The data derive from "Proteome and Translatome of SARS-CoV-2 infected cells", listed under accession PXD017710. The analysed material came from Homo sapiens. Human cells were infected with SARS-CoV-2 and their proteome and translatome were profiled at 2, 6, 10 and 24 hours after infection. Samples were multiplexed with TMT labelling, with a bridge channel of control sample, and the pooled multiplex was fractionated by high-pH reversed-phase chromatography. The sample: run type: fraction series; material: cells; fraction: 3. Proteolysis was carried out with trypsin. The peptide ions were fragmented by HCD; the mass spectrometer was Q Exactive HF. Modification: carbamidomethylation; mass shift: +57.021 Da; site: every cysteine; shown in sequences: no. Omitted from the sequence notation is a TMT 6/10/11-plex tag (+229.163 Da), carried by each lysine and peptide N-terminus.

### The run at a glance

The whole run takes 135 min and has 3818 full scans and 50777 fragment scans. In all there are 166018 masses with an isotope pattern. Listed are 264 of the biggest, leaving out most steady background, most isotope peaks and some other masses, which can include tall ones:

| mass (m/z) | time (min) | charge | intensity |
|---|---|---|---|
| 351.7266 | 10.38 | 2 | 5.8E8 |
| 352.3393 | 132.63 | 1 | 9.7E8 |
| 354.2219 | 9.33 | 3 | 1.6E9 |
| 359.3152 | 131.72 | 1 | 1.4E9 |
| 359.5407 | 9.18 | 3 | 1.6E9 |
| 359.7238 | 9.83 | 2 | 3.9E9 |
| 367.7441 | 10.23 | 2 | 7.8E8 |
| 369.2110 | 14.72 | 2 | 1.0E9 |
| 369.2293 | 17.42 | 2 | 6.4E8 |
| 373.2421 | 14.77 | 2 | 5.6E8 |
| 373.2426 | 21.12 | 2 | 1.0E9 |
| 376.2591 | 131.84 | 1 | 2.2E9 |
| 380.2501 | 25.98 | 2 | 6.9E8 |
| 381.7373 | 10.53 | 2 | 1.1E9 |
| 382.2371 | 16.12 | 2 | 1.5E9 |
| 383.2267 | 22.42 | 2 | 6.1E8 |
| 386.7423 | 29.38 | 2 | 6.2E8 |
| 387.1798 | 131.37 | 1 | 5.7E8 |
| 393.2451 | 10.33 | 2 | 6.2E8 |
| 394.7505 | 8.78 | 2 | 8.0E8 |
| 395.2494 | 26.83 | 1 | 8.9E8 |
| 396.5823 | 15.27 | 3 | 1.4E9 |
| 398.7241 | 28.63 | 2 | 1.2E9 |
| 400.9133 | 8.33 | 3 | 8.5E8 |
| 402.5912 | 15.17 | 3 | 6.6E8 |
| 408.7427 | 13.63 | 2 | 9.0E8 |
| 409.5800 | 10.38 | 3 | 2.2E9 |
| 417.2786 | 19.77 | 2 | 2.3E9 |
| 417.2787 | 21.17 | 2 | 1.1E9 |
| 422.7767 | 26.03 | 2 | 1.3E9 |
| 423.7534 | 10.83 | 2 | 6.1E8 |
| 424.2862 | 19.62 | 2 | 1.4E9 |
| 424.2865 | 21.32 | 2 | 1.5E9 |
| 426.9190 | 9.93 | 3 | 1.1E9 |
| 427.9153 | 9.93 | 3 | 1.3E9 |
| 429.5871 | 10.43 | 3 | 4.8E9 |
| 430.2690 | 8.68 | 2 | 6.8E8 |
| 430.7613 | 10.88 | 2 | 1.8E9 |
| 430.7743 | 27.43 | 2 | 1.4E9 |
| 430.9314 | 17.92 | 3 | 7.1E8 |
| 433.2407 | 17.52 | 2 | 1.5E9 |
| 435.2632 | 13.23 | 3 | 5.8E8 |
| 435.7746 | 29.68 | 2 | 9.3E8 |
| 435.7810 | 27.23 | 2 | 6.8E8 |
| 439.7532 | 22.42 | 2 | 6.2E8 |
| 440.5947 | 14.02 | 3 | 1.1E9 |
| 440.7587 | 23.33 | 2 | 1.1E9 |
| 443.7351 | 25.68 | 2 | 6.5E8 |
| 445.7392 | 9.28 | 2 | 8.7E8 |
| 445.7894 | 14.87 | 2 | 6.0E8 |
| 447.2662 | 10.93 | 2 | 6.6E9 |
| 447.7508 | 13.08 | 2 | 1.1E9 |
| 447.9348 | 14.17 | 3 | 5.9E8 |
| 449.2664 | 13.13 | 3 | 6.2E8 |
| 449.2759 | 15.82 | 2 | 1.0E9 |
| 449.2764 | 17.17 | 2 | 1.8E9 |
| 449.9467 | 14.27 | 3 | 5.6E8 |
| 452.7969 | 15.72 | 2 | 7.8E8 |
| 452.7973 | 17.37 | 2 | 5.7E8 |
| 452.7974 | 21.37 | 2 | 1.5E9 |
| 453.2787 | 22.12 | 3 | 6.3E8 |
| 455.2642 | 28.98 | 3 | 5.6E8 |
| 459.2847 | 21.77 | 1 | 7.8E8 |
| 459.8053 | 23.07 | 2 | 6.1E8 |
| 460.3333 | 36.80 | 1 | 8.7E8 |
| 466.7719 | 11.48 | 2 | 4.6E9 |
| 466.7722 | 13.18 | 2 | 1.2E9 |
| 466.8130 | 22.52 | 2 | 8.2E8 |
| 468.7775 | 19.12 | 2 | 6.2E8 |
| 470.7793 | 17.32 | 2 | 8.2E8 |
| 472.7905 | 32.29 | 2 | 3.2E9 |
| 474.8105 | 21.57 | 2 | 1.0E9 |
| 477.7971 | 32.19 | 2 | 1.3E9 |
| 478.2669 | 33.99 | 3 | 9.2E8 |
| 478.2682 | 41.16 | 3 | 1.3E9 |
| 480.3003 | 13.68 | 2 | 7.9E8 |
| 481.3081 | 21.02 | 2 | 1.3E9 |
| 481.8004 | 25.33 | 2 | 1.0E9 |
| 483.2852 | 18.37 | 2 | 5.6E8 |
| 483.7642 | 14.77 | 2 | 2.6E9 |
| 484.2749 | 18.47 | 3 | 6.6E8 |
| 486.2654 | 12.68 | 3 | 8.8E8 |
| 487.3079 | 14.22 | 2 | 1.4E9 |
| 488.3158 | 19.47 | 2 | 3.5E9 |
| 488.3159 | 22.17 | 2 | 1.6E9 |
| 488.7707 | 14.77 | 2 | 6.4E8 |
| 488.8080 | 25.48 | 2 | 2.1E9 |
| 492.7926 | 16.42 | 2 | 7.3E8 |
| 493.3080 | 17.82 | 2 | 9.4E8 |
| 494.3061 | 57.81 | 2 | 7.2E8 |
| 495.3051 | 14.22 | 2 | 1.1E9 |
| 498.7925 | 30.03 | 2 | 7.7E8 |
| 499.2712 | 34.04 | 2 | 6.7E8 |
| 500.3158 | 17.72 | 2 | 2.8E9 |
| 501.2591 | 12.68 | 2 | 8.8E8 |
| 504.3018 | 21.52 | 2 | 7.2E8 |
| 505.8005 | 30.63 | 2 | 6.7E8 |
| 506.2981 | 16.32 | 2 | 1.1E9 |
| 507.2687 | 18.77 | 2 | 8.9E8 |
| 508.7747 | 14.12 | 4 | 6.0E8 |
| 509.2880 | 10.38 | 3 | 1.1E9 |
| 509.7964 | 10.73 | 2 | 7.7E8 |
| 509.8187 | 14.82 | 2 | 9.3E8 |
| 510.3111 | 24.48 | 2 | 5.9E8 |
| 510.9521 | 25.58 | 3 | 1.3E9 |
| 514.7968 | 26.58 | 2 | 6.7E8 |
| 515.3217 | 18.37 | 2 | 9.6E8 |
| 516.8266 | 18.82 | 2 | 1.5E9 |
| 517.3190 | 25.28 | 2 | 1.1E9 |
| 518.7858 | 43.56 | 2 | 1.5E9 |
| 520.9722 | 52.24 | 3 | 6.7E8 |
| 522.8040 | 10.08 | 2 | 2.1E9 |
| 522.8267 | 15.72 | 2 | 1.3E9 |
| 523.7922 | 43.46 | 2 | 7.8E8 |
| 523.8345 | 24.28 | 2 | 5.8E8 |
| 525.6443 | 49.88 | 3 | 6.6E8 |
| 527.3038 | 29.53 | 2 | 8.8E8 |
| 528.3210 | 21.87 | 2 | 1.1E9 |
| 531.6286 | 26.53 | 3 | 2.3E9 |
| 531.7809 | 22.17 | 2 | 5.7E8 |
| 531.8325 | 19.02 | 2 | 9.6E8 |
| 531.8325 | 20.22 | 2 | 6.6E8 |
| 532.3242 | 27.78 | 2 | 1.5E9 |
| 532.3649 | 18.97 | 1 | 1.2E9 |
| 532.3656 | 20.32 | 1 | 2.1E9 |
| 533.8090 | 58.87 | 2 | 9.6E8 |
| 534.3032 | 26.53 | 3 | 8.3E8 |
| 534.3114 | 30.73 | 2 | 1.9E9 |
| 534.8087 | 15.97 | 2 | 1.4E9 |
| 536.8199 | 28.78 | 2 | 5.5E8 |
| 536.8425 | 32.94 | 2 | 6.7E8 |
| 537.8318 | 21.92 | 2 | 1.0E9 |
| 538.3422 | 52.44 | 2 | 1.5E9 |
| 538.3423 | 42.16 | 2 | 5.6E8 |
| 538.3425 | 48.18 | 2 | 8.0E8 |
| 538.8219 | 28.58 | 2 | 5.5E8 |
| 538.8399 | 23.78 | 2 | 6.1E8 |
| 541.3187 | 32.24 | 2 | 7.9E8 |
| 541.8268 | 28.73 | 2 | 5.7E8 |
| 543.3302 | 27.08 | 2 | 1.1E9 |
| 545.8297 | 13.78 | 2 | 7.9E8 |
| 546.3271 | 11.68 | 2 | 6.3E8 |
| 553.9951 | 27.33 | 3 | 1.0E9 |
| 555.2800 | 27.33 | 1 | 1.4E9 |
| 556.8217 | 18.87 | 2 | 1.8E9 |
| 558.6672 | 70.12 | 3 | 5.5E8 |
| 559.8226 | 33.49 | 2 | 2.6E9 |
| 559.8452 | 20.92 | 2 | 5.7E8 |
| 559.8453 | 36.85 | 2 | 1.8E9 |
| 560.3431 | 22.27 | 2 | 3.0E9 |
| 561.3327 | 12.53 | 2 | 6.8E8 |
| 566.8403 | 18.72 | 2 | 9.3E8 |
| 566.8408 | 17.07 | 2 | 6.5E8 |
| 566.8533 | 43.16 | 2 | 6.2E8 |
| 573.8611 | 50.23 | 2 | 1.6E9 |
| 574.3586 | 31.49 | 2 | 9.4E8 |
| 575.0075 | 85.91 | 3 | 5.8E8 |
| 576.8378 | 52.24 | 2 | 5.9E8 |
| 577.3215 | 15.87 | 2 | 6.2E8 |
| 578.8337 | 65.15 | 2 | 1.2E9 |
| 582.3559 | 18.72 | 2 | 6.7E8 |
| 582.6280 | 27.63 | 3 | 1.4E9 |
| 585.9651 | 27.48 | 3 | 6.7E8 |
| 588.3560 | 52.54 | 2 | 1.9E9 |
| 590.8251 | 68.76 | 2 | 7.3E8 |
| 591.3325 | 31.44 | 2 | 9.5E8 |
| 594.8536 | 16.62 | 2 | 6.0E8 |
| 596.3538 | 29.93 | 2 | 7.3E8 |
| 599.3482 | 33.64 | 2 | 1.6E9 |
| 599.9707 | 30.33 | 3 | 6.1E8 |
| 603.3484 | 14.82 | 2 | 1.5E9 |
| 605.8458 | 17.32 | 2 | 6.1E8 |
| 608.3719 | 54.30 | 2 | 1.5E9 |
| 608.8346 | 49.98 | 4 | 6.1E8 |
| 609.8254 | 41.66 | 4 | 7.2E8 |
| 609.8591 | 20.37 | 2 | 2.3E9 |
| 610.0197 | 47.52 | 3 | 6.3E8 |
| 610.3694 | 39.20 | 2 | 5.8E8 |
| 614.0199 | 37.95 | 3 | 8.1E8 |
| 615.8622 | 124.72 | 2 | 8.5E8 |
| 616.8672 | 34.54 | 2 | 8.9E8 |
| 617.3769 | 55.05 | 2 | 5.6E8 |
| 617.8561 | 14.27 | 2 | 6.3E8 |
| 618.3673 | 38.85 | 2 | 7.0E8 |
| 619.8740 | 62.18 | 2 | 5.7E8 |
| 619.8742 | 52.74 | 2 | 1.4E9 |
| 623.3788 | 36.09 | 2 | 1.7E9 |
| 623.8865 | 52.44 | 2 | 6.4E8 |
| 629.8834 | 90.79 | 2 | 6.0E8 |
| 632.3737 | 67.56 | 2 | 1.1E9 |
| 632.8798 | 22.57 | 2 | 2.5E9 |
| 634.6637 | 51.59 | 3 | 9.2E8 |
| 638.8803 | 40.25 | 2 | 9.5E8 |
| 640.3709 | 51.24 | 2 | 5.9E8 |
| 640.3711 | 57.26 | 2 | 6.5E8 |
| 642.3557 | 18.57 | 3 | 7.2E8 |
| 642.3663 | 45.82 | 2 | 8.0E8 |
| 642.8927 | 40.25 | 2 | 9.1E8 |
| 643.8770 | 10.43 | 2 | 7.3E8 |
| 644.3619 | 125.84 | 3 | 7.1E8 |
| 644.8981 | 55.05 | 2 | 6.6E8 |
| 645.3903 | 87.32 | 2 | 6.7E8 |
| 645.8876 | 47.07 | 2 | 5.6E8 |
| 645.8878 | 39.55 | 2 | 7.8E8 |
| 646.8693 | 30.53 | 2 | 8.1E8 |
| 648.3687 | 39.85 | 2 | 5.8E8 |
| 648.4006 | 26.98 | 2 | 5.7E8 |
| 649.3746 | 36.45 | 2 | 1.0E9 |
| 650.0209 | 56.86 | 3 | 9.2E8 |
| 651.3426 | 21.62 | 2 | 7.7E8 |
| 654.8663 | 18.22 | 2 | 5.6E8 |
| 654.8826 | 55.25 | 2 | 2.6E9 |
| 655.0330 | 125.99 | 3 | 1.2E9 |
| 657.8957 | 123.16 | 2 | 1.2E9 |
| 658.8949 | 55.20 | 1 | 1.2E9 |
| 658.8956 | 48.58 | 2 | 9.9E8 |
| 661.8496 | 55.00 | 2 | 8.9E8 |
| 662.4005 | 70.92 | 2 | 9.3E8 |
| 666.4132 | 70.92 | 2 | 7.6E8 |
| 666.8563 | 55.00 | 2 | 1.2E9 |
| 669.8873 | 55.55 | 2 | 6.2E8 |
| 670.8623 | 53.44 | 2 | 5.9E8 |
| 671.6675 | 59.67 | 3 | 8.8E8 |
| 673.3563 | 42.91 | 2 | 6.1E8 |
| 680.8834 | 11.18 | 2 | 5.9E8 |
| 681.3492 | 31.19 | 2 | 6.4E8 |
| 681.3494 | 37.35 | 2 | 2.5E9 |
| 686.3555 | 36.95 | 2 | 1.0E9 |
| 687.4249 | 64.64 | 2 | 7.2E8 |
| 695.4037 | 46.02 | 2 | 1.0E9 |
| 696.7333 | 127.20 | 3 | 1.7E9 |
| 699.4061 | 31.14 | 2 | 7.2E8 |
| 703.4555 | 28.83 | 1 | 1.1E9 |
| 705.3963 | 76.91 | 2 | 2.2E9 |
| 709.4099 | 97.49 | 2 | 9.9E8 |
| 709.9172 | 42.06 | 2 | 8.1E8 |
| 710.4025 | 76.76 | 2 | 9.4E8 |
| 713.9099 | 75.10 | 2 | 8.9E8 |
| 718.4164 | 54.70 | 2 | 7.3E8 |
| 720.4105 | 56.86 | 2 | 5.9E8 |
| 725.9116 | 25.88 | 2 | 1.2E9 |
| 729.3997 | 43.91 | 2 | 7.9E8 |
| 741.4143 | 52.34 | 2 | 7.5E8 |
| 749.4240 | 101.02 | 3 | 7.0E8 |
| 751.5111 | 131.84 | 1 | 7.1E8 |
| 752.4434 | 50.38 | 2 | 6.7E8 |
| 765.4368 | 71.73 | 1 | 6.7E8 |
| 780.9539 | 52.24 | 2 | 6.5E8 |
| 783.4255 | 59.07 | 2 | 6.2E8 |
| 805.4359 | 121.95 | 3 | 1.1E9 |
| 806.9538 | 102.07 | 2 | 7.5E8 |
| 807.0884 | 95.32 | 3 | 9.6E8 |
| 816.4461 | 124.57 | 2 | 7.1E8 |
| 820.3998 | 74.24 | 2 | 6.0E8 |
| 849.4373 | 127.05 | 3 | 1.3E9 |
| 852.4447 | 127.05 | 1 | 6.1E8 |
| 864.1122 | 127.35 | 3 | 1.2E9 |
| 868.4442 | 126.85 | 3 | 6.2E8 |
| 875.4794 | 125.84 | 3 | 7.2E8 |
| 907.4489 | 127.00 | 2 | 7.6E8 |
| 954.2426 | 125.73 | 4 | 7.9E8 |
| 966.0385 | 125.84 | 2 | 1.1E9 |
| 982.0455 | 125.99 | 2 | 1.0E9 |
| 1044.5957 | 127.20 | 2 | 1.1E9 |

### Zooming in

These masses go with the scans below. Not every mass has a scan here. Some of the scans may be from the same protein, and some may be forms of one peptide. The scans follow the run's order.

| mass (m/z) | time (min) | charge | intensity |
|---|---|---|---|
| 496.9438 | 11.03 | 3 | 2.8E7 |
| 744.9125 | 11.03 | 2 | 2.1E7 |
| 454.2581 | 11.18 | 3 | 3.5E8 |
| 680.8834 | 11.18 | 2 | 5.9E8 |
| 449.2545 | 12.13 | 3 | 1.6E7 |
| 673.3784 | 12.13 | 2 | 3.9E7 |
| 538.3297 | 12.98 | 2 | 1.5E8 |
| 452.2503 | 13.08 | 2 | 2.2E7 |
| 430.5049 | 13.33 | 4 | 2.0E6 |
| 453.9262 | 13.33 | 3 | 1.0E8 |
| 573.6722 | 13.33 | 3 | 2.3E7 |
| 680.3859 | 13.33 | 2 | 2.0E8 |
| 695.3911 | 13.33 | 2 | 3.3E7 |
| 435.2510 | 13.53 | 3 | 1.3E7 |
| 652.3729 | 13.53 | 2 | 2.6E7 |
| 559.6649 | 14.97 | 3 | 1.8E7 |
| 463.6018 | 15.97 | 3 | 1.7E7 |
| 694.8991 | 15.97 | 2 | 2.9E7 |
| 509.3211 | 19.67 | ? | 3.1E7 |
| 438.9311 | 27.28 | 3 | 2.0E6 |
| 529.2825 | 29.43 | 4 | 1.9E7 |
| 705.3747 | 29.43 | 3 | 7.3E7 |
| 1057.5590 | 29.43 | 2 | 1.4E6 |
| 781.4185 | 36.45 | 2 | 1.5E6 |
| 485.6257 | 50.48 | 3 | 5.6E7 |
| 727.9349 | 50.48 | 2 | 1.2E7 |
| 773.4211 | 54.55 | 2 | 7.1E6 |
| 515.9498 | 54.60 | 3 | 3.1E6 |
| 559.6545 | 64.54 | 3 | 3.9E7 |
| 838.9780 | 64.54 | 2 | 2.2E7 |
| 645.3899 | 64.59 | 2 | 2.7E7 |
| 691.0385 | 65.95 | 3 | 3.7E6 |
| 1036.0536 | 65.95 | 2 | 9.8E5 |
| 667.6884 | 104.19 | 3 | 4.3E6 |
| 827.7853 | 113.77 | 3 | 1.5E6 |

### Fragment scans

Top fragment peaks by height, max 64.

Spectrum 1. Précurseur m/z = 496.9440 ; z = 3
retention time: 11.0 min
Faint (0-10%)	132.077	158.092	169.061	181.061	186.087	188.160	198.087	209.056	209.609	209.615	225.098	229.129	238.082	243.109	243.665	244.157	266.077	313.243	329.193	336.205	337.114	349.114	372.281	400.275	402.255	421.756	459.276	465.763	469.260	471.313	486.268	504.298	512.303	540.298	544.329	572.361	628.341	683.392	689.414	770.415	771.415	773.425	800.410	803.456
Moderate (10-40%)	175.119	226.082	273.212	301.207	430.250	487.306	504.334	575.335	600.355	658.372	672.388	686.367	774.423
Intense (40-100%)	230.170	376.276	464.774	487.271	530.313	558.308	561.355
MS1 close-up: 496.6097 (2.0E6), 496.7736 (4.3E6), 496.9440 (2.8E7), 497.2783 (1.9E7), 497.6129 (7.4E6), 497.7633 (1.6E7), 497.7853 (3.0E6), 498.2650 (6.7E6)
Candidate sequences: {"AEGAQNQGQK": 0.99}
Protein: Ribosome-binding protein 1 (RRBP1, Q9P2E9)
Peak identities: 158.092 int. QG-28, 186.087 int. QG, 230.170 intact tag, 243.109 int. QN, 244.157 y2-17^2, 273.212 a1, 301.207 b1, 376.276 y1, 402.255 a2, 430.250 b2, 459.276 a3, 469.260 b3-18, 487.271 b3, 487.306 y2-17, 504.334 y2, 530.313 a4, 540.298 b4-18, 544.329 y3-17, 558.308 b4, 561.355 y3, 658.372 a5, 672.388 y4-17, 686.367 b5, 689.414 y4, 800.410 b6, 803.456 y5

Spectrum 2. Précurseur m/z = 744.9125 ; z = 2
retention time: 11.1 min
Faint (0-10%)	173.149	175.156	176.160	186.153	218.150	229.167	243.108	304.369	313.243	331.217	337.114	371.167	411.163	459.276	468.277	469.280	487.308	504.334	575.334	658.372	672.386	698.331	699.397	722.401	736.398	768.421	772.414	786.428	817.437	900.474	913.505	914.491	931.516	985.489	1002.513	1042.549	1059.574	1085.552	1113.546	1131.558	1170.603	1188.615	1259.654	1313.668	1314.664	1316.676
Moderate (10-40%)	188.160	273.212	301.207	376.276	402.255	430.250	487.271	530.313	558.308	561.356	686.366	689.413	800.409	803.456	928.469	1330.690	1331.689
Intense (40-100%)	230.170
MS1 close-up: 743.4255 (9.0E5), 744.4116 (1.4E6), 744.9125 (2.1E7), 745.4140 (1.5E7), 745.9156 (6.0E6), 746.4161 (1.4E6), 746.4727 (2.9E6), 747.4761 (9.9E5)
The same neutral mass as scan 1, at another charge and at about the same time. Shared peaks include that scan's b4, b5, b6, y1, y2, y3, y4 and y5.
Candidate sequences: {"AEGAQNQGQK": 0.99}
Protein: Ribosome-binding protein 1 (RRBP1, Q9P2E9)
Peak identities: 230.170 intact tag, 243.108 int. QN, 273.212 a1, 301.207 b1, 371.167 int. QNQ, 376.276 y1, 402.255 a2, 430.250 b2, 459.276 a3, 487.271 b3, 487.308 y2-17, 504.334 y2, 530.313 a4, 558.308 b4, 561.356 y3, 658.372 a5, 672.386 y4-17, 686.366 b5, 689.413 y4, 736.398 precursor-17^2, 772.414 a6, 786.428 y5-17, 800.409 b6, 803.456 y5, 900.474 a7, 914.491 y6-17, 928.469 b7, 931.516 y6, 985.489 b8, 1042.549 y8-17, 1059.574 y8, 1085.552 a9, 1113.546 b9, 1170.603 y9-18, 1188.615 y9

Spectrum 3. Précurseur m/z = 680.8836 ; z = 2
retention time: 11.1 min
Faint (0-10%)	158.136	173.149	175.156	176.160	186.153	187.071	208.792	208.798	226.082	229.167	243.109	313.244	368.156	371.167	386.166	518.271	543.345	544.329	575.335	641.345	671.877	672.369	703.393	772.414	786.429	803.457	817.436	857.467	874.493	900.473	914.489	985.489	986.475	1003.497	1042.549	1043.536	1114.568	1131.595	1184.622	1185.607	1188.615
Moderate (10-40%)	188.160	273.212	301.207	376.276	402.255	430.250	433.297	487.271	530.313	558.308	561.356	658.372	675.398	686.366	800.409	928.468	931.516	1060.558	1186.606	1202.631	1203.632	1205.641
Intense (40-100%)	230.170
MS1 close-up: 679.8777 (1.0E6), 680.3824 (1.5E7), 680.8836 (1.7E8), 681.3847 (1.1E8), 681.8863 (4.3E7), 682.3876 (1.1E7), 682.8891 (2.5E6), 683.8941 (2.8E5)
Candidate sequences: {"AEGAQNQGK": 0.99}
Protein: Ribosome-binding protein 1 (RRBP1, Q9P2E9)
Peak identities: 187.071 int. EG, 230.170 intact tag, 243.109 int. QN, 273.212 a1, 301.207 b1, 371.167 int. QNQ, 376.276 y1, 386.166 int. EGAQ, 402.255 a2, 430.250 b2, 433.297 y2, 487.271 b3, 530.313 a4, 543.345 y3-18, 544.329 y3-17, 558.308 b4, 561.356 y3, 658.372 y4-17, 671.877 precursor-18^2, 672.369 precursor-17^2, 675.398 y4, 686.366 b5, 772.414 a6, 786.429 y5-17, 800.409 b6, 803.457 y5, 857.467 y6-17, 874.493 y6, 900.473 a7, 914.489 y7-17, 928.468 b7, 931.516 y7, 985.489 b8, 1042.549 y8-18, 1043.536 y8-17, 1060.558 y8

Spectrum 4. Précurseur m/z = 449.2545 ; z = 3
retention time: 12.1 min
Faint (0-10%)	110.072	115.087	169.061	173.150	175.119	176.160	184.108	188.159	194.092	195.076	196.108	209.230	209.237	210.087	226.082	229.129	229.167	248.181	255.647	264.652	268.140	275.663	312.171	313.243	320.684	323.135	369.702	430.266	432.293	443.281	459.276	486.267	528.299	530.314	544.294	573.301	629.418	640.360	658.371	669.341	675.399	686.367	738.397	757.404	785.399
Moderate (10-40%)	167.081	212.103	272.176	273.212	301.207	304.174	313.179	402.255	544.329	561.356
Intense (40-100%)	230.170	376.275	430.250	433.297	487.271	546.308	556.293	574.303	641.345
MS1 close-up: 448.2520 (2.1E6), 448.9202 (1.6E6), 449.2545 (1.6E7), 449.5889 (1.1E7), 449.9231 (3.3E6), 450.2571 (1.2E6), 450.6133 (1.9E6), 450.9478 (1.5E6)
Candidate sequences: {"AEGSPNQGK": 0.99}
Protein: Ribosome-binding protein 1 (RRBP1, Q9P2E9)
Peak identities: 184.108 int. PN-28, 212.103 int. PN, 230.170 intact tag, 273.212 a1, 301.207 b1, 376.275 y1, 402.255 a2, 430.250 b2, 433.297 y2, 459.276 a3, 487.271 b3, 544.329 y3-17, 546.308 a4, 556.293 b4-18, 561.356 y3, 574.303 b4, 658.371 y4-17, 675.399 y4, 757.404 a6, 785.399 b6

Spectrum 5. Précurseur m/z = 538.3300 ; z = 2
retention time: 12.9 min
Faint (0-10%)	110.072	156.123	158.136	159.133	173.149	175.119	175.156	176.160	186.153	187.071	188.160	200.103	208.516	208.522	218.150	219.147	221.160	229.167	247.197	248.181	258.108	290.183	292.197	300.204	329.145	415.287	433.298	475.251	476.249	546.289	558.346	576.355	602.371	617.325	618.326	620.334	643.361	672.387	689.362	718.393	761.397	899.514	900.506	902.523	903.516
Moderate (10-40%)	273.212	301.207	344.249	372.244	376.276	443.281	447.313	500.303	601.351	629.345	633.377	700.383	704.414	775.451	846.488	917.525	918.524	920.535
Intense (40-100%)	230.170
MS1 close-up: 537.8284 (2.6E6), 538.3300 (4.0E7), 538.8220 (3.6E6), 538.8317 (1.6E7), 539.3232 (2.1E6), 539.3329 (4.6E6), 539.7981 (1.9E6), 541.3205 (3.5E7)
Candidate sequences: {"AAAGEAK": 0.99}
Protein: Ribosome-binding protein 1 (RRBP1, Q9P2E9)
Peak identities: 187.071 int. GE, 200.103 int. AAG, 230.170 intact tag, 258.108 int. AGE, 273.212 a1, 301.207 b1, 329.145 int. AAGE, 344.249 a2, 372.244 b2, 376.276 y1, 415.287 a3, 443.281 b3, 447.313 y2, 500.303 b4, 558.346 y3-18, 576.355 y3, 601.351 a5, 629.345 b5, 633.377 y4, 672.387 a6, 700.383 b6, 704.414 y5, 775.451 y6

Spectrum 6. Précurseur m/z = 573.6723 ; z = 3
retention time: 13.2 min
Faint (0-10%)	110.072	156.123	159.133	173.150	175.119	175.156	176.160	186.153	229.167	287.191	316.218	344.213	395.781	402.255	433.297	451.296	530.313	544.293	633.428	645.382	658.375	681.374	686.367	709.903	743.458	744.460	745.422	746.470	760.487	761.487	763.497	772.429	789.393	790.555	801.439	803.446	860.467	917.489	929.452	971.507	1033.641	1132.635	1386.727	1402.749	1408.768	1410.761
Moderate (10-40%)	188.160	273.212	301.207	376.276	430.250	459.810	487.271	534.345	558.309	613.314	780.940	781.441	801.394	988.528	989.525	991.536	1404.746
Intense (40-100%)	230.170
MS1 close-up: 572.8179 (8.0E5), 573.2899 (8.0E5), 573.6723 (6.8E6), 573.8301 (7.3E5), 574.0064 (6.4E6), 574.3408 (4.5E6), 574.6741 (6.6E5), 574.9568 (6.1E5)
Relative to scan 3, this peptide measures about 358.24 Da heavier. The peaks in common include scan 3's b1, b2, b3, b4, b5 and y1. Shifted by that mass: that scan's y4 to 1033.641 (y5 here).
Candidate sequences: {"AEGAQN[Deamidated]QGKK": 0.98}
Protein: Ribosome-binding protein 1 (RRBP1, Q9P2E9)
Peak identities: 230.170 intact tag, 273.212 a1, 301.207 b1, 376.276 y1, 395.781 y3^2, 402.255 a2, 430.250 b2, 451.296 y4-17^2, 459.810 y4^2, 487.271 b3, 530.313 a4, 558.309 b4, 645.382 y8^2, 658.375 a5, 686.367 b5, 709.903 y9^2, 790.555 y3, 801.394 b6, 929.452 b7, 1033.641 y5

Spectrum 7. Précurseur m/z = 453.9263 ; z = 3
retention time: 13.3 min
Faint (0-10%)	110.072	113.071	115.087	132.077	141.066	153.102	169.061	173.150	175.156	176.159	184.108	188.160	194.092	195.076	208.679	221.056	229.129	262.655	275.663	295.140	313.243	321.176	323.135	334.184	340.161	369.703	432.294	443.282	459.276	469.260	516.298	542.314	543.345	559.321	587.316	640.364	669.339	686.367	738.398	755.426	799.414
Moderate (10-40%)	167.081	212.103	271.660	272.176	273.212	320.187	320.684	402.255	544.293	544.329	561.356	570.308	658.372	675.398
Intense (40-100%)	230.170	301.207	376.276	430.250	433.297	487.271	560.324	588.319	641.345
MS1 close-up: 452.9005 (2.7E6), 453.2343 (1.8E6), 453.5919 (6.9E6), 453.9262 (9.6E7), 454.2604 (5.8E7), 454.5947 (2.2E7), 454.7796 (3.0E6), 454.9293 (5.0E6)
Candidate sequences: {"AEGTPNQGK": 0.99}
Protein: Ribosome-binding protein 1 (RRBP1, Q9P2E9)
Peak identities: 184.108 int. PN-28, 212.103 int. PN, 230.170 intact tag, 273.212 a1, 301.207 b1, 340.161 int. PNQ, 376.276 y1, 402.255 a2, 430.250 b2, 433.297 y2, 459.276 a3, 469.260 b3-18, 487.271 b3, 543.345 y3-18, 544.329 y3-17, 560.324 a4, 561.356 y3, 570.308 b4-18, 588.319 b4, 658.372 y4-17, 675.398 y4, 755.426 y5-17, 799.414 b6

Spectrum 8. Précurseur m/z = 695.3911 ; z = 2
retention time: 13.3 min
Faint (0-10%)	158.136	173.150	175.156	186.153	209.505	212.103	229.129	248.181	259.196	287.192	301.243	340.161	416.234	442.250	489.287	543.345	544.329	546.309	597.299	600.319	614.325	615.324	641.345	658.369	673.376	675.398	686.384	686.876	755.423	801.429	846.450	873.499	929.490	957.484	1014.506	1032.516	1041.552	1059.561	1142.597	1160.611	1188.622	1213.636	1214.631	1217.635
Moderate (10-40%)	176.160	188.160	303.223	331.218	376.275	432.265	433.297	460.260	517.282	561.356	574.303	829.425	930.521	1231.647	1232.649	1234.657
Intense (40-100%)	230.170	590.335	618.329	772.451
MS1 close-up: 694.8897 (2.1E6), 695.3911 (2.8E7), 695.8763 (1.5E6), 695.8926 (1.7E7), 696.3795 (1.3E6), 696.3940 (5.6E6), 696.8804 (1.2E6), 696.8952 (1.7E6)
Candidate sequences: {"TEGTPNQGK": 0.99}
Protein: Ribosome-binding protein 1 (RRBP1, Q9P2E9)
Peak identities: 212.103 int. PN, 230.170 intact tag, 303.223 a1, 331.218 b1, 340.161 int. PNQ, 376.275 y1, 432.265 a2, 433.297 y2, 442.250 b2-18, 460.260 b2, 489.287 a3, 517.282 b3, 543.345 y3-18, 544.329 y3-17, 561.356 y3, 590.335 a4, 600.319 b4-18, 618.329 b4, 658.369 y4-17, 675.398 y4, 686.384 precursor-18^2, 686.876 precursor-17^2, 755.423 y5-17, 772.451 y5, 801.429 a6, 829.425 b6, 873.499 y6, 929.490 a7, 930.521 y7, 957.484 b7, 1014.506 b8, 1041.552 y8-18, 1059.561 y8

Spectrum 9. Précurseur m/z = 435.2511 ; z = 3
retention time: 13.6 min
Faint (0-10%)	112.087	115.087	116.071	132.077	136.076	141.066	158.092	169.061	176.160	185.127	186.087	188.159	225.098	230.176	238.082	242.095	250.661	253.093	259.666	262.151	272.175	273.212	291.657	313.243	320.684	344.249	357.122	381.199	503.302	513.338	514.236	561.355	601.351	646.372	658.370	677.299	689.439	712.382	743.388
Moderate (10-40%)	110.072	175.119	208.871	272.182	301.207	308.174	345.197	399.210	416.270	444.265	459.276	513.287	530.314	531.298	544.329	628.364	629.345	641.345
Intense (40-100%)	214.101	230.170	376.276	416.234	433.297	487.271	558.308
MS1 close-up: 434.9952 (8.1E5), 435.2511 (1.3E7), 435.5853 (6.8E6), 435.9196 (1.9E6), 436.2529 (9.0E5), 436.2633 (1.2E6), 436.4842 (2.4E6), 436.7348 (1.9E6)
Candidate sequences: {"ADAAANQGK": 0.99}
Protein: Ribosome-binding protein 1 (RRBP1, Q9P2E9)
Peak identities: 158.092 int. AN-28, 186.087 int. AN, 230.170 intact tag, 273.212 a1, 301.207 b1, 376.276 y1, 416.234 b2, 416.270 y2-17, 433.297 y2, 459.276 a3, 487.271 b3, 530.314 a4, 544.329 y3-17, 558.308 b4, 561.355 y3, 601.351 a5, 629.345 b5, 658.370 y4-17, 743.388 b6

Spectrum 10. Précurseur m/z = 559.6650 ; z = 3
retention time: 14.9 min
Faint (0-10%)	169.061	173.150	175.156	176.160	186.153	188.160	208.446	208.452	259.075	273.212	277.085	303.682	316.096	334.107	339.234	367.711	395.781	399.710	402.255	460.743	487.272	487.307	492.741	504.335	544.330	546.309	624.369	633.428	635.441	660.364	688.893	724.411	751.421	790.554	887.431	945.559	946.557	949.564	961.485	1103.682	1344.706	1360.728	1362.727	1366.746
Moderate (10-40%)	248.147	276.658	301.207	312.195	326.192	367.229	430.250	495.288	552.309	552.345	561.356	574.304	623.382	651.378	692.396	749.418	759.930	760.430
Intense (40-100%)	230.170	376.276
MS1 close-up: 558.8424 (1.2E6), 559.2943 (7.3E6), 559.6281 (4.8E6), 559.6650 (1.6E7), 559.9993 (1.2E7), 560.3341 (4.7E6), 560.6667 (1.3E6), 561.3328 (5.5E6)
Candidate sequences: {"AEGSPSEGKK": 0.99}
Protein: Ribosome-binding protein 1 (RRBP1, Q9P2E9)
Peak identities: 230.170 intact tag, 273.212 a1, 301.207 b1, 376.276 y1, 395.781 y3^2, 402.255 a2, 430.250 b2, 487.272 b3, 544.330 int. EGK, 546.309 a4, 552.345 y6^2, 574.304 b4, 624.369 y8^2, 688.893 y9^2, 790.554 y3, 887.431 b7, 1103.682 y6

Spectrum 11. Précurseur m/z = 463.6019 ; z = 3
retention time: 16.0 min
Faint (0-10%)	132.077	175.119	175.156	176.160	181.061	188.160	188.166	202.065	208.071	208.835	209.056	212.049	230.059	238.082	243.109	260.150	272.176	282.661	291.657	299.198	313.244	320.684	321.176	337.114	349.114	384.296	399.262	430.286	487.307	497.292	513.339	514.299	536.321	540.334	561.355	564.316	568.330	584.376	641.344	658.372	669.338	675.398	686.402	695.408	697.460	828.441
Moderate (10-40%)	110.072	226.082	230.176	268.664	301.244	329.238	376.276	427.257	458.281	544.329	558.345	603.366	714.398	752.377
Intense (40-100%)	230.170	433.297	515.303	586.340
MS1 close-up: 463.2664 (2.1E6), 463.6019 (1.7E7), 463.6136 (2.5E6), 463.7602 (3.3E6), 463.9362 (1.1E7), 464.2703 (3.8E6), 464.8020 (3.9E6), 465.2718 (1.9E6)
Candidate sequences: {"VEGAQNQGK": 0.99}
Protein: Ribosome-binding protein 1 (RRBP1, Q9P2E9)
Peak identities: 230.170 intact tag, 243.109 int. QN, 301.244 a1, 329.238 b1, 376.276 y1, 430.286 a2, 433.297 y2, 458.281 b2, 487.307 a3, 497.292 b3-18, 515.303 b3, 544.329 y3-17, 558.345 a4, 561.355 y3, 568.330 b4-18, 586.340 b4, 658.372 y4-17, 675.398 y4, 686.402 a5, 714.398 b5, 828.441 b6

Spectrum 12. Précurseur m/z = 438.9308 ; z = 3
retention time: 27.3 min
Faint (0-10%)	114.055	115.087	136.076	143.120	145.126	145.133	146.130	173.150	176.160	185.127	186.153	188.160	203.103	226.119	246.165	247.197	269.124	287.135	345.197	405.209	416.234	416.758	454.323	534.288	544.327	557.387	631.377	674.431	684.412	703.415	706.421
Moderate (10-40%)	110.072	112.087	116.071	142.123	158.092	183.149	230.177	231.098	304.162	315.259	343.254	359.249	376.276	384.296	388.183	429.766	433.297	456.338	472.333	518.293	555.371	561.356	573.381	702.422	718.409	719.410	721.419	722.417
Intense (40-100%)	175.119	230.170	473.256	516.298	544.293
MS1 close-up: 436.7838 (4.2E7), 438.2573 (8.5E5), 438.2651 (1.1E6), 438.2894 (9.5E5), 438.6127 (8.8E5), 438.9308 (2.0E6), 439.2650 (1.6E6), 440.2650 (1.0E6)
Candidate sequences: {"GEGAPIQGK": 0.99}
Protein: Ribosome-binding protein 1 (RRBP1, Q9P2E9)
Peak identities: 226.119 int. GAP, 230.170 intact tag, 359.249 y1-17, 376.276 y1, 416.234 b2, 433.297 y2, 473.256 b3, 516.298 a4, 544.293 b4, 544.327 y3-17, 561.356 y3

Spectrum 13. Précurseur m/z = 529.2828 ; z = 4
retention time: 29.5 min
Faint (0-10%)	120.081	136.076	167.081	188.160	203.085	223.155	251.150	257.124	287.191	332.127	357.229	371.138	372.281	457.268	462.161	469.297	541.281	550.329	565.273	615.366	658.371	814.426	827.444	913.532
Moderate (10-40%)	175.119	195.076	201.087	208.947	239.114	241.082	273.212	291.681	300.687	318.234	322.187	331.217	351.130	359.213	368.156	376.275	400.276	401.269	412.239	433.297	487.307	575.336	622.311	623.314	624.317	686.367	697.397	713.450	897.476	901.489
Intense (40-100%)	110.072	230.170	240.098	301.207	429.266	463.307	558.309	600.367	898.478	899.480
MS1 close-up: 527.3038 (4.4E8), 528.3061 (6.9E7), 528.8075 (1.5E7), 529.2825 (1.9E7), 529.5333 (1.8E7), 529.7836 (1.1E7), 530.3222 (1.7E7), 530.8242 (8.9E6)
Candidate sequences: {"AQEQQQQMAELHSK": 0.99}
Protein: Ribosome-binding protein 1 (RRBP1, Q9P2E9)
Peak identities: 110.072 imm. H, 201.087 int. AE, 203.085 int. MA, 223.155 y2-18^2, 230.170 intact tag, 251.150 int. LH, 257.124 int. QQ, 273.212 a1, 291.681 y3-18^2, 300.687 y3^2, 301.207 b1, 332.127 int. MAE, 357.229 y4^2, 376.275 y1, 401.269 a2, 412.239 b2-17, 429.266 b2, 457.268 y6^2, 463.307 y2, 541.281 b3-17, 558.309 b3, 600.367 y3, 658.371 a4, 686.367 b4, 713.450 y4, 814.426 b5, 913.532 y6

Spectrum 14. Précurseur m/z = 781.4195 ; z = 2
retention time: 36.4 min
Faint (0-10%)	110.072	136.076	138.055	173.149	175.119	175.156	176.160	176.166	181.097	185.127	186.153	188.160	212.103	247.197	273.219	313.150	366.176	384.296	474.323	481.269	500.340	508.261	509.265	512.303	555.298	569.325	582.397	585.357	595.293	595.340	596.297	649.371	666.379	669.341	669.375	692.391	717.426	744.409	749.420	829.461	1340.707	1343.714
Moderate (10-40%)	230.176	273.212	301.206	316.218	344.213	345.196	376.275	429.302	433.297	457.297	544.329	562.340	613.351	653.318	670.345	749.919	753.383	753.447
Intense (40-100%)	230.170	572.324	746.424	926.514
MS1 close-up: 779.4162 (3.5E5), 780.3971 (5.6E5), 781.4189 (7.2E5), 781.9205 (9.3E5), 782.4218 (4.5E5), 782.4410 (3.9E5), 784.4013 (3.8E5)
Candidate sequences: {"NLDPM[Oxidation]PSEGK": 0.99}
Protein: Glucose-6-phosphate exchanger SLC37A4 (SLC37A4, O43826)
Peak identities: 230.170 intact tag, 316.218 a1, 344.213 b1, 376.275 y1, 429.302 a2, 433.297 y2, 457.297 b2, 544.329 a3, 555.298 b3-17, 562.340 y3, 572.324 b3, 649.371 y4, 669.375 b4, 746.424 y5, 749.420 precursor-64^2, 749.919 precursor-64^2 13C, 829.461 y6-64, 926.514 y7-64

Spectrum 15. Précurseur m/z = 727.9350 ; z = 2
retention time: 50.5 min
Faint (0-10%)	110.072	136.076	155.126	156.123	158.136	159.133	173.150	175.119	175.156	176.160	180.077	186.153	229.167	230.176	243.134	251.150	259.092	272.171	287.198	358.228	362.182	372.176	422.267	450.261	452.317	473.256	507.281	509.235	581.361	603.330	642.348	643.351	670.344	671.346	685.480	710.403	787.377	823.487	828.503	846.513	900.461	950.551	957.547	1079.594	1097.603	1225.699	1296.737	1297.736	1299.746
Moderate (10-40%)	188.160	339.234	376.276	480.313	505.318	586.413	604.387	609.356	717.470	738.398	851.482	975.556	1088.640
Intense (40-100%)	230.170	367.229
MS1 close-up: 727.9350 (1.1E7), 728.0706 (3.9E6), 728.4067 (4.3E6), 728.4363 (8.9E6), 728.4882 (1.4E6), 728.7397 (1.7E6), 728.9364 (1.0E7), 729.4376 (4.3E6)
Candidate sequences: {"HLEEIVEK": 0.99}
Protein: Ribosome-binding protein 1 (RRBP1, Q9P2E9)
Peak identities: 110.072 imm. H, 230.170 intact tag, 243.134 int. LE, 259.092 int. EE, 339.234 a1, 367.229 b1, 372.176 int. LEE, 376.276 y1, 452.317 a2, 480.313 b2, 505.318 y2, 581.361 a3, 604.387 y3, 609.356 b3, 710.403 a4, 717.470 y4, 738.398 b4, 823.487 a5, 828.503 y5-18, 846.513 y5, 851.482 b5, 950.551 b6, 957.547 y6-18, 975.556 y6, 1079.594 b7, 1088.640 y7

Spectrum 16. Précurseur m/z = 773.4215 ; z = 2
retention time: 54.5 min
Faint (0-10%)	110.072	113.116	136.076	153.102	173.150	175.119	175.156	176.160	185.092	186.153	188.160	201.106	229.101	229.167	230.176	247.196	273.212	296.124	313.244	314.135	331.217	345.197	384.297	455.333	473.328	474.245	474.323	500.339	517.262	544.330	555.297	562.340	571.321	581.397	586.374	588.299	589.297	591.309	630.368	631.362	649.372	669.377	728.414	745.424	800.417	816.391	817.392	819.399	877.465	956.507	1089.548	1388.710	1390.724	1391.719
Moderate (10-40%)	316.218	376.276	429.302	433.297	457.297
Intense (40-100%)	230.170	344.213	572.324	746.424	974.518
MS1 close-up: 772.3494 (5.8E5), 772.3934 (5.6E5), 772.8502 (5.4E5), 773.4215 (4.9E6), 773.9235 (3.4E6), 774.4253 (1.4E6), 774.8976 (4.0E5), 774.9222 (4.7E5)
Against scan 14, the neutral mass is about 16.00 Da lighter. The peaks in common include that scan's b2, b3, b4, y1, y2, y3, y4 and y5.
Candidate sequences: {"NLDPMPSEGK": 0.99}
Protein: Glucose-6-phosphate exchanger SLC37A4 (SLC37A4, O43826)
Peak identities: 185.092 int. PS, 201.106 int. PM-28, 229.101 int. PM, 230.170 intact tag, 296.124 int. PSE-18, 314.135 int. PSE, 316.218 a1, 344.213 b1, 376.276 y1, 429.302 a2, 433.297 y2, 457.297 b2, 544.330 a3, 555.297 b3-17, 562.340 y3, 572.324 b3, 631.362 y4-18, 649.372 y4, 669.377 b4, 728.414 y5-18, 746.424 y5, 800.417 b5, 877.465 y6, 956.507 y7-18, 974.518 y7, 1089.548 y8

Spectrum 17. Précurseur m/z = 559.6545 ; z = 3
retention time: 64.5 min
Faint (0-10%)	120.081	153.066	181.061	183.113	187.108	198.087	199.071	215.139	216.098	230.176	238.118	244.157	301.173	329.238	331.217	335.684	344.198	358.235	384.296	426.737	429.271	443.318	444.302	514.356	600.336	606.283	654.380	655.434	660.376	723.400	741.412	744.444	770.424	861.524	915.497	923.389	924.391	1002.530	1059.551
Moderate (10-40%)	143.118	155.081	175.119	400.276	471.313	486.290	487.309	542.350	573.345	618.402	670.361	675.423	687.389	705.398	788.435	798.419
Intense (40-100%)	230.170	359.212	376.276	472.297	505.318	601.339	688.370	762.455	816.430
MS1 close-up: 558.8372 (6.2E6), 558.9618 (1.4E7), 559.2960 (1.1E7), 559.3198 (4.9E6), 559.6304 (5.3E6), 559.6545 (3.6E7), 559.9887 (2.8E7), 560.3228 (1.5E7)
Candidate sequences: {"ELESQVSGLEK": 0.99}
Protein: Ribosome-binding protein 1 (RRBP1, Q9P2E9)
Peak identities: 187.108 int. VS, 198.087 int. SQ-18, 216.098 int. SQ, 230.170 intact tag, 244.157 y2-18^2, 331.217 a1, 359.212 b1, 376.276 y1, 444.302 a2, 472.297 b2, 486.290 y7-18^2, 487.309 y2-18, 505.318 y2, 573.345 a3, 601.339 b3, 618.402 y3, 660.376 a4, 670.361 b4-18, 675.423 y4, 688.370 b4, 744.444 y5-18, 762.455 y5, 788.435 a5, 798.419 b5-18, 816.430 b5, 861.524 y6, 915.497 b6, 1002.530 b7, 1059.551 b8

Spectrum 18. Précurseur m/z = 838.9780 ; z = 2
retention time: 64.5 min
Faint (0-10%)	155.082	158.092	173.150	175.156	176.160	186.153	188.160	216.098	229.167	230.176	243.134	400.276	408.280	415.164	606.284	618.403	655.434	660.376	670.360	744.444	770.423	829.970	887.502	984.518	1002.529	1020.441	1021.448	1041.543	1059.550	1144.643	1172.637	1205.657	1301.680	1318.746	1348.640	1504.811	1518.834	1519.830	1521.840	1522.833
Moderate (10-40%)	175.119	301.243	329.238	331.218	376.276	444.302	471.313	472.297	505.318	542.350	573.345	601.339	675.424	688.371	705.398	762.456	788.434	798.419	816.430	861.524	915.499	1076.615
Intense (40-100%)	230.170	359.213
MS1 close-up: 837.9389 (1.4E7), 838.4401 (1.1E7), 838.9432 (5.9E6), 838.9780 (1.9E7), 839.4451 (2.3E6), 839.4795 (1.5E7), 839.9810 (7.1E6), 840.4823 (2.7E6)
The same neutral mass as scan 17, in a different charge state and at about the same time. The peaks in common include scan 17's b7, b8, y1, y2, y3, y4, y5 and y6.
Candidate sequences: {"ELESQVSGLEK": 0.99}
Protein: Ribosome-binding protein 1 (RRBP1, Q9P2E9)
Peak identities: 216.098 int. SQ, 230.170 intact tag, 243.134 int. LE, 331.218 a1, 359.213 b1, 376.276 y1, 444.302 a2, 472.297 b2, 505.318 y2, 573.345 a3, 601.339 b3, 618.403 y3, 660.376 a4, 670.360 b4-18, 675.424 y4, 688.371 b4, 744.444 y5-18, 762.456 y5, 788.434 a5, 798.419 b5-18, 816.430 b5, 829.970 precursor-18^2, 861.524 y6, 887.502 a6, 915.499 b6, 984.518 b7-18, 1002.529 b7, 1041.543 b8-18, 1059.550 b8, 1076.615 y8, 1144.643 a9, 1172.637 b9, 1205.657 y9, 1301.680 b10, 1318.746 y10
Likely interfering peptide: VAAALPGMESTQDR (2+), giving 175.119 y1, 400.276 b2, 471.313 b3, 542.350 b4, 606.284 y5, 655.434 b5, 1020.441 y9

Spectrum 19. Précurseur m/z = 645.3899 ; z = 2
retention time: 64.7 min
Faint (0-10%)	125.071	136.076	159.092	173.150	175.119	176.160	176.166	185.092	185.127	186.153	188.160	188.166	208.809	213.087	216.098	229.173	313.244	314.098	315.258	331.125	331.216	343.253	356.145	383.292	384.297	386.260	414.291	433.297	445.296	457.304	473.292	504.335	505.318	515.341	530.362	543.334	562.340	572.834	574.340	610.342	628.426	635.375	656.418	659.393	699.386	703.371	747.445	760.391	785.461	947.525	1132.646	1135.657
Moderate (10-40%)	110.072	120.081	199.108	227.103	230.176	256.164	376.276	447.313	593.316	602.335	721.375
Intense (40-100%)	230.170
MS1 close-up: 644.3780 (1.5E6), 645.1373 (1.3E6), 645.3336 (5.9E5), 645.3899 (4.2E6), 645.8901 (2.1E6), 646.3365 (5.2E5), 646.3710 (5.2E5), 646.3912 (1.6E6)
Candidate sequences: {"LAELEEK": 0.45, "IAELEEK": 0.45}
The sequence fits with Ile and with Leu.
Protein: Protein PAT1 homolog 1 (PATL1, Q86TB9) (or a close relative)
Peak identities (top candidate): 230.170 intact tag, 315.258 a1, 343.253 b1, 376.276 y1, 414.291 b2, 505.318 y2, 515.341 a3, 543.334 b3, 628.426 a4, 656.418 b4, 747.445 y4, 785.461 b5, 947.525 y6

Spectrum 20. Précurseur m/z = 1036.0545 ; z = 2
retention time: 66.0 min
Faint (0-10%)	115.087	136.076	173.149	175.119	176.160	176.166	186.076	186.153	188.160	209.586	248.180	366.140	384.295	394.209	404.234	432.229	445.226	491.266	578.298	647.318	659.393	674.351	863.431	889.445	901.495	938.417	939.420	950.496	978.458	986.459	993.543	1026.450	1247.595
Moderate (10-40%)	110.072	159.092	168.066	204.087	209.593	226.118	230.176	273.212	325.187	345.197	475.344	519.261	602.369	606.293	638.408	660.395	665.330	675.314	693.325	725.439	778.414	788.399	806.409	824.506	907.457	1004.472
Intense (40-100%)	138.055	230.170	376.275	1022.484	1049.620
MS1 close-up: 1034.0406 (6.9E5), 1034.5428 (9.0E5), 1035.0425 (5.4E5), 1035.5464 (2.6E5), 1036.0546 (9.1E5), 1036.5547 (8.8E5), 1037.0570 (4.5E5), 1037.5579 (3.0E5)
Candidate sequences: {"DSSSSLTDPQVSYVK": 0.99}
Protein: FERM, ARHGEF and pleckstrin domain-containing protein 2 (FARP2, O94887)
Peak identities: 136.076 imm. Y, 226.118 int. PQ, 230.170 intact tag, 325.187 int. PQV, 345.197 b1, 376.275 y1, 404.234 a2, 432.229 b2, 475.344 y2, 491.266 a3, 519.261 b3, 578.298 a4, 606.293 b4, 638.408 y3, 665.330 a5, 674.351 int. PQVSYV, 675.314 b5-18, 693.325 b5, 725.439 y4, 778.414 a6, 788.399 b6-18, 806.409 b6, 824.506 y5, 889.445 b7-18, 907.457 b7, 1004.472 b8-18, 1022.484 b8, 1049.620 y7, 1247.595 b10

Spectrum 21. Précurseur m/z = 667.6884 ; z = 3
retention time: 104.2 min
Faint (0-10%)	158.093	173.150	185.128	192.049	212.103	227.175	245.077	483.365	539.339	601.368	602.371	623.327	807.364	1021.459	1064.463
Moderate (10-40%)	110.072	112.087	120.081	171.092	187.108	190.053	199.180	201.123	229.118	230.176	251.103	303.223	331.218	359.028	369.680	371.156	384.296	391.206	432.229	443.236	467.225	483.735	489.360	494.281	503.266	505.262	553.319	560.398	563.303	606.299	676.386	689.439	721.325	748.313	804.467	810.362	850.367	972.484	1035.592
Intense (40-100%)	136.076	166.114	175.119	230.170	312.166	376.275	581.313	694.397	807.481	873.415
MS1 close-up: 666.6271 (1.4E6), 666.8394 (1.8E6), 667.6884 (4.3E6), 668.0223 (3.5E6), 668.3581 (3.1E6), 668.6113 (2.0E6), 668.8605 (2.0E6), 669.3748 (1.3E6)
Candidate sequences: {"TYSLLLDVEDYERR": 0.99}
Protein: Protein PAT1 homolog 1 (PATL1, Q86TB9)
Peak identities: 112.087 imm. R-17, 136.076 imm. Y, 158.093 y1-17, 166.114 y2^2, 175.119 y1, 199.180 int. LL-28, 201.123 int. SL, 227.175 int. LL, 229.118 int. LD, 230.170 intact tag, 245.077 int. ED, 251.103 int. YS, 303.223 a1, 312.166 y4^2, 331.218 b1, 369.680 y5^2, 443.236 y3-17, 483.735 y7^2, 494.281 b2, 503.266 y12^3, 553.319 a3, 563.303 b3-18, 581.313 b3, 606.299 y4-17, 623.327 y4, 676.386 b4-18, 694.397 b4, 721.325 y5-17, 807.481 b5, 850.367 y6-17, 1035.592 b7, 1064.463 y8-17

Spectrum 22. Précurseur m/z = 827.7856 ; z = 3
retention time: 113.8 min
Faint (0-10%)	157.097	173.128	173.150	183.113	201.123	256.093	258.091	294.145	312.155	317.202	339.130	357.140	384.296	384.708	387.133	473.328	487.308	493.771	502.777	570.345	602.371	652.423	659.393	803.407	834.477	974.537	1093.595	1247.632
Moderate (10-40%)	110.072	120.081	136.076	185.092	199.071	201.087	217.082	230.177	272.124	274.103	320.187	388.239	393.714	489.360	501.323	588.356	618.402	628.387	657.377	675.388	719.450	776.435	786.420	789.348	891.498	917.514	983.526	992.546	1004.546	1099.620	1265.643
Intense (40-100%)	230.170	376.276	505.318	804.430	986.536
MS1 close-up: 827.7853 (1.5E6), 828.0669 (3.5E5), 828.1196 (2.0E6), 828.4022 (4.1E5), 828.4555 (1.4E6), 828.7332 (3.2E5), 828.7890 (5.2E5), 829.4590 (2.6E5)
Candidate sequences: {"SALSSELSLVGDTTGDTLEK": 0.99}
Protein: CREB-binding protein (CREBBP, Q92793)
Peak identities: 157.097 int. VG, 173.128 int. LS-28, 183.113 int. LS-18, 199.071 int. SE-18, 201.123 int. LS, 217.082 int. SE, 230.170 intact tag, 256.093 int. GDT-18, 272.124 int. VGD, 274.103 int. GDT, 317.202 b1, 376.276 y1, 388.239 b2, 473.328 a3, 487.308 y2-18, 501.323 b3, 505.318 y2, 570.345 b4-18, 588.356 b4, 618.402 y3, 657.377 b5-18, 675.388 b5, 719.450 y4, 776.435 a6, 786.420 b6-18, 804.430 b6, 834.477 y5, 891.498 y6, 917.514 b7, 974.537 y7-18, 986.536 b8-18, 992.546 y7, 1004.546 b8, 1093.595 y8, 1099.620 b9-18, 1247.632 y10-18, 1265.643 y10

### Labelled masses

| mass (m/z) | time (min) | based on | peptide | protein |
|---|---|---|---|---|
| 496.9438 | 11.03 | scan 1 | AEGAQNQGQK | RRBP1 |
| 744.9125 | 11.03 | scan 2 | AEGAQNQGQK | RRBP1 |
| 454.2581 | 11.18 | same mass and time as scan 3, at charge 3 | AEGAQNQGK | RRBP1 |
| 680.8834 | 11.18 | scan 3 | AEGAQNQGK | RRBP1 |
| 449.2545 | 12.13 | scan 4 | AEGSPNQGK | RRBP1 |
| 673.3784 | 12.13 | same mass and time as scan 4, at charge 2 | AEGSPNQGK | RRBP1 |
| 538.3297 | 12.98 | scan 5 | AAAGEAK | RRBP1 |
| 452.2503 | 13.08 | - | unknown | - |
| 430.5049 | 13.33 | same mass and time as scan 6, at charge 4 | AEGAQN[Deamidated]QGKK | RRBP1 |
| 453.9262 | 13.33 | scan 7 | AEGTPNQGK | RRBP1 |
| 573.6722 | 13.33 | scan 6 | AEGAQN[Deamidated]QGKK | RRBP1 |
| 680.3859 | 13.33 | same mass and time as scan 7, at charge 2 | AEGTPNQGK | RRBP1 |
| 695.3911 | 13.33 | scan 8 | TEGTPNQGK | RRBP1 |
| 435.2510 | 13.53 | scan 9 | ADAAANQGK | RRBP1 |
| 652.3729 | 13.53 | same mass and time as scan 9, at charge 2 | ADAAANQGK | RRBP1 |
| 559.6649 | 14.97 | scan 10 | AEGSPSEGKK | RRBP1 |
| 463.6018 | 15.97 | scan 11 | VEGAQNQGK | RRBP1 |
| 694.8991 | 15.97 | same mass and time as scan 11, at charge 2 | VEGAQNQGK | RRBP1 |
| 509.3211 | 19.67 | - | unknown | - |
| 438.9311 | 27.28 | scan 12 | GEGAPIQGK | RRBP1 |
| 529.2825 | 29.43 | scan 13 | AQEQQQQMAELHSK | RRBP1 |
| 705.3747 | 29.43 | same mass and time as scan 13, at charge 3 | AQEQQQQMAELHSK | RRBP1 |
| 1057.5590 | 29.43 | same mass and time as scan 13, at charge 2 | AQEQQQQMAELHSK | RRBP1 |
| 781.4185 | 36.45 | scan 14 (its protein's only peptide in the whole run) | NLDPM[Oxidation]PSEGK | SLC37A4 (rests on one peptide) |
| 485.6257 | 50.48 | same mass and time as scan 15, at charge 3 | HLEEIVEK | RRBP1 |
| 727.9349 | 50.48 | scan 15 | HLEEIVEK | RRBP1 |
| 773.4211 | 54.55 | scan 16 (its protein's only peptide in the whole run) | NLDPMPSEGK | SLC37A4 (rests on one peptide) |
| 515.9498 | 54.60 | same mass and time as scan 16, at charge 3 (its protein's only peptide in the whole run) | NLDPMPSEGK | SLC37A4 (rests on one peptide) |
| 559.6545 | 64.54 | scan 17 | ELESQVSGLEK | RRBP1 |
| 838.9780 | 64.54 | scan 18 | ELESQVSGLEK | RRBP1 |
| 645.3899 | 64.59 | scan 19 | LAELEEK (I or L uncertain) | PATL1 (or a close relative) |
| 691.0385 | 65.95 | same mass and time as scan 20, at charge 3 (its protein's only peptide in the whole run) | DSSSSLTDPQVSYVK | FARP2 (rests on one peptide) |
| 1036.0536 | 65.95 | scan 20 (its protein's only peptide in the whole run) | DSSSSLTDPQVSYVK | FARP2 (rests on one peptide) |
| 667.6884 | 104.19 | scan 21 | TYSLLLDVEDYERR | PATL1 |
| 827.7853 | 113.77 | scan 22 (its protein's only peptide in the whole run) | SALSSELSLVGDTTGDTLEK | CREBBP (rests on one peptide) |

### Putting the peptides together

- Scans 1, 2, 3, 4, 5, 6, 7, 8, 9, 10, 11, 12, 13, 15, 17 and 18: 14 peptides of Ribosome-binding protein 1 (RRBP1, Q9P2E9). These scans cover residues 222-230, 232-240, 262-271, 302-310, 502-511, 540-548, 570-588, 590-598, 737-743, 908-921, 991-1001 and 1176-1183 of its 1410 residues.
- Scans 19 and 21: 2 peptides of Protein PAT1 homolog 1 (PATL1, Q86TB9). These scans cover residues 53-59 and 529-542 of its 770 residues. 1 of the peptides could also come from a close relative.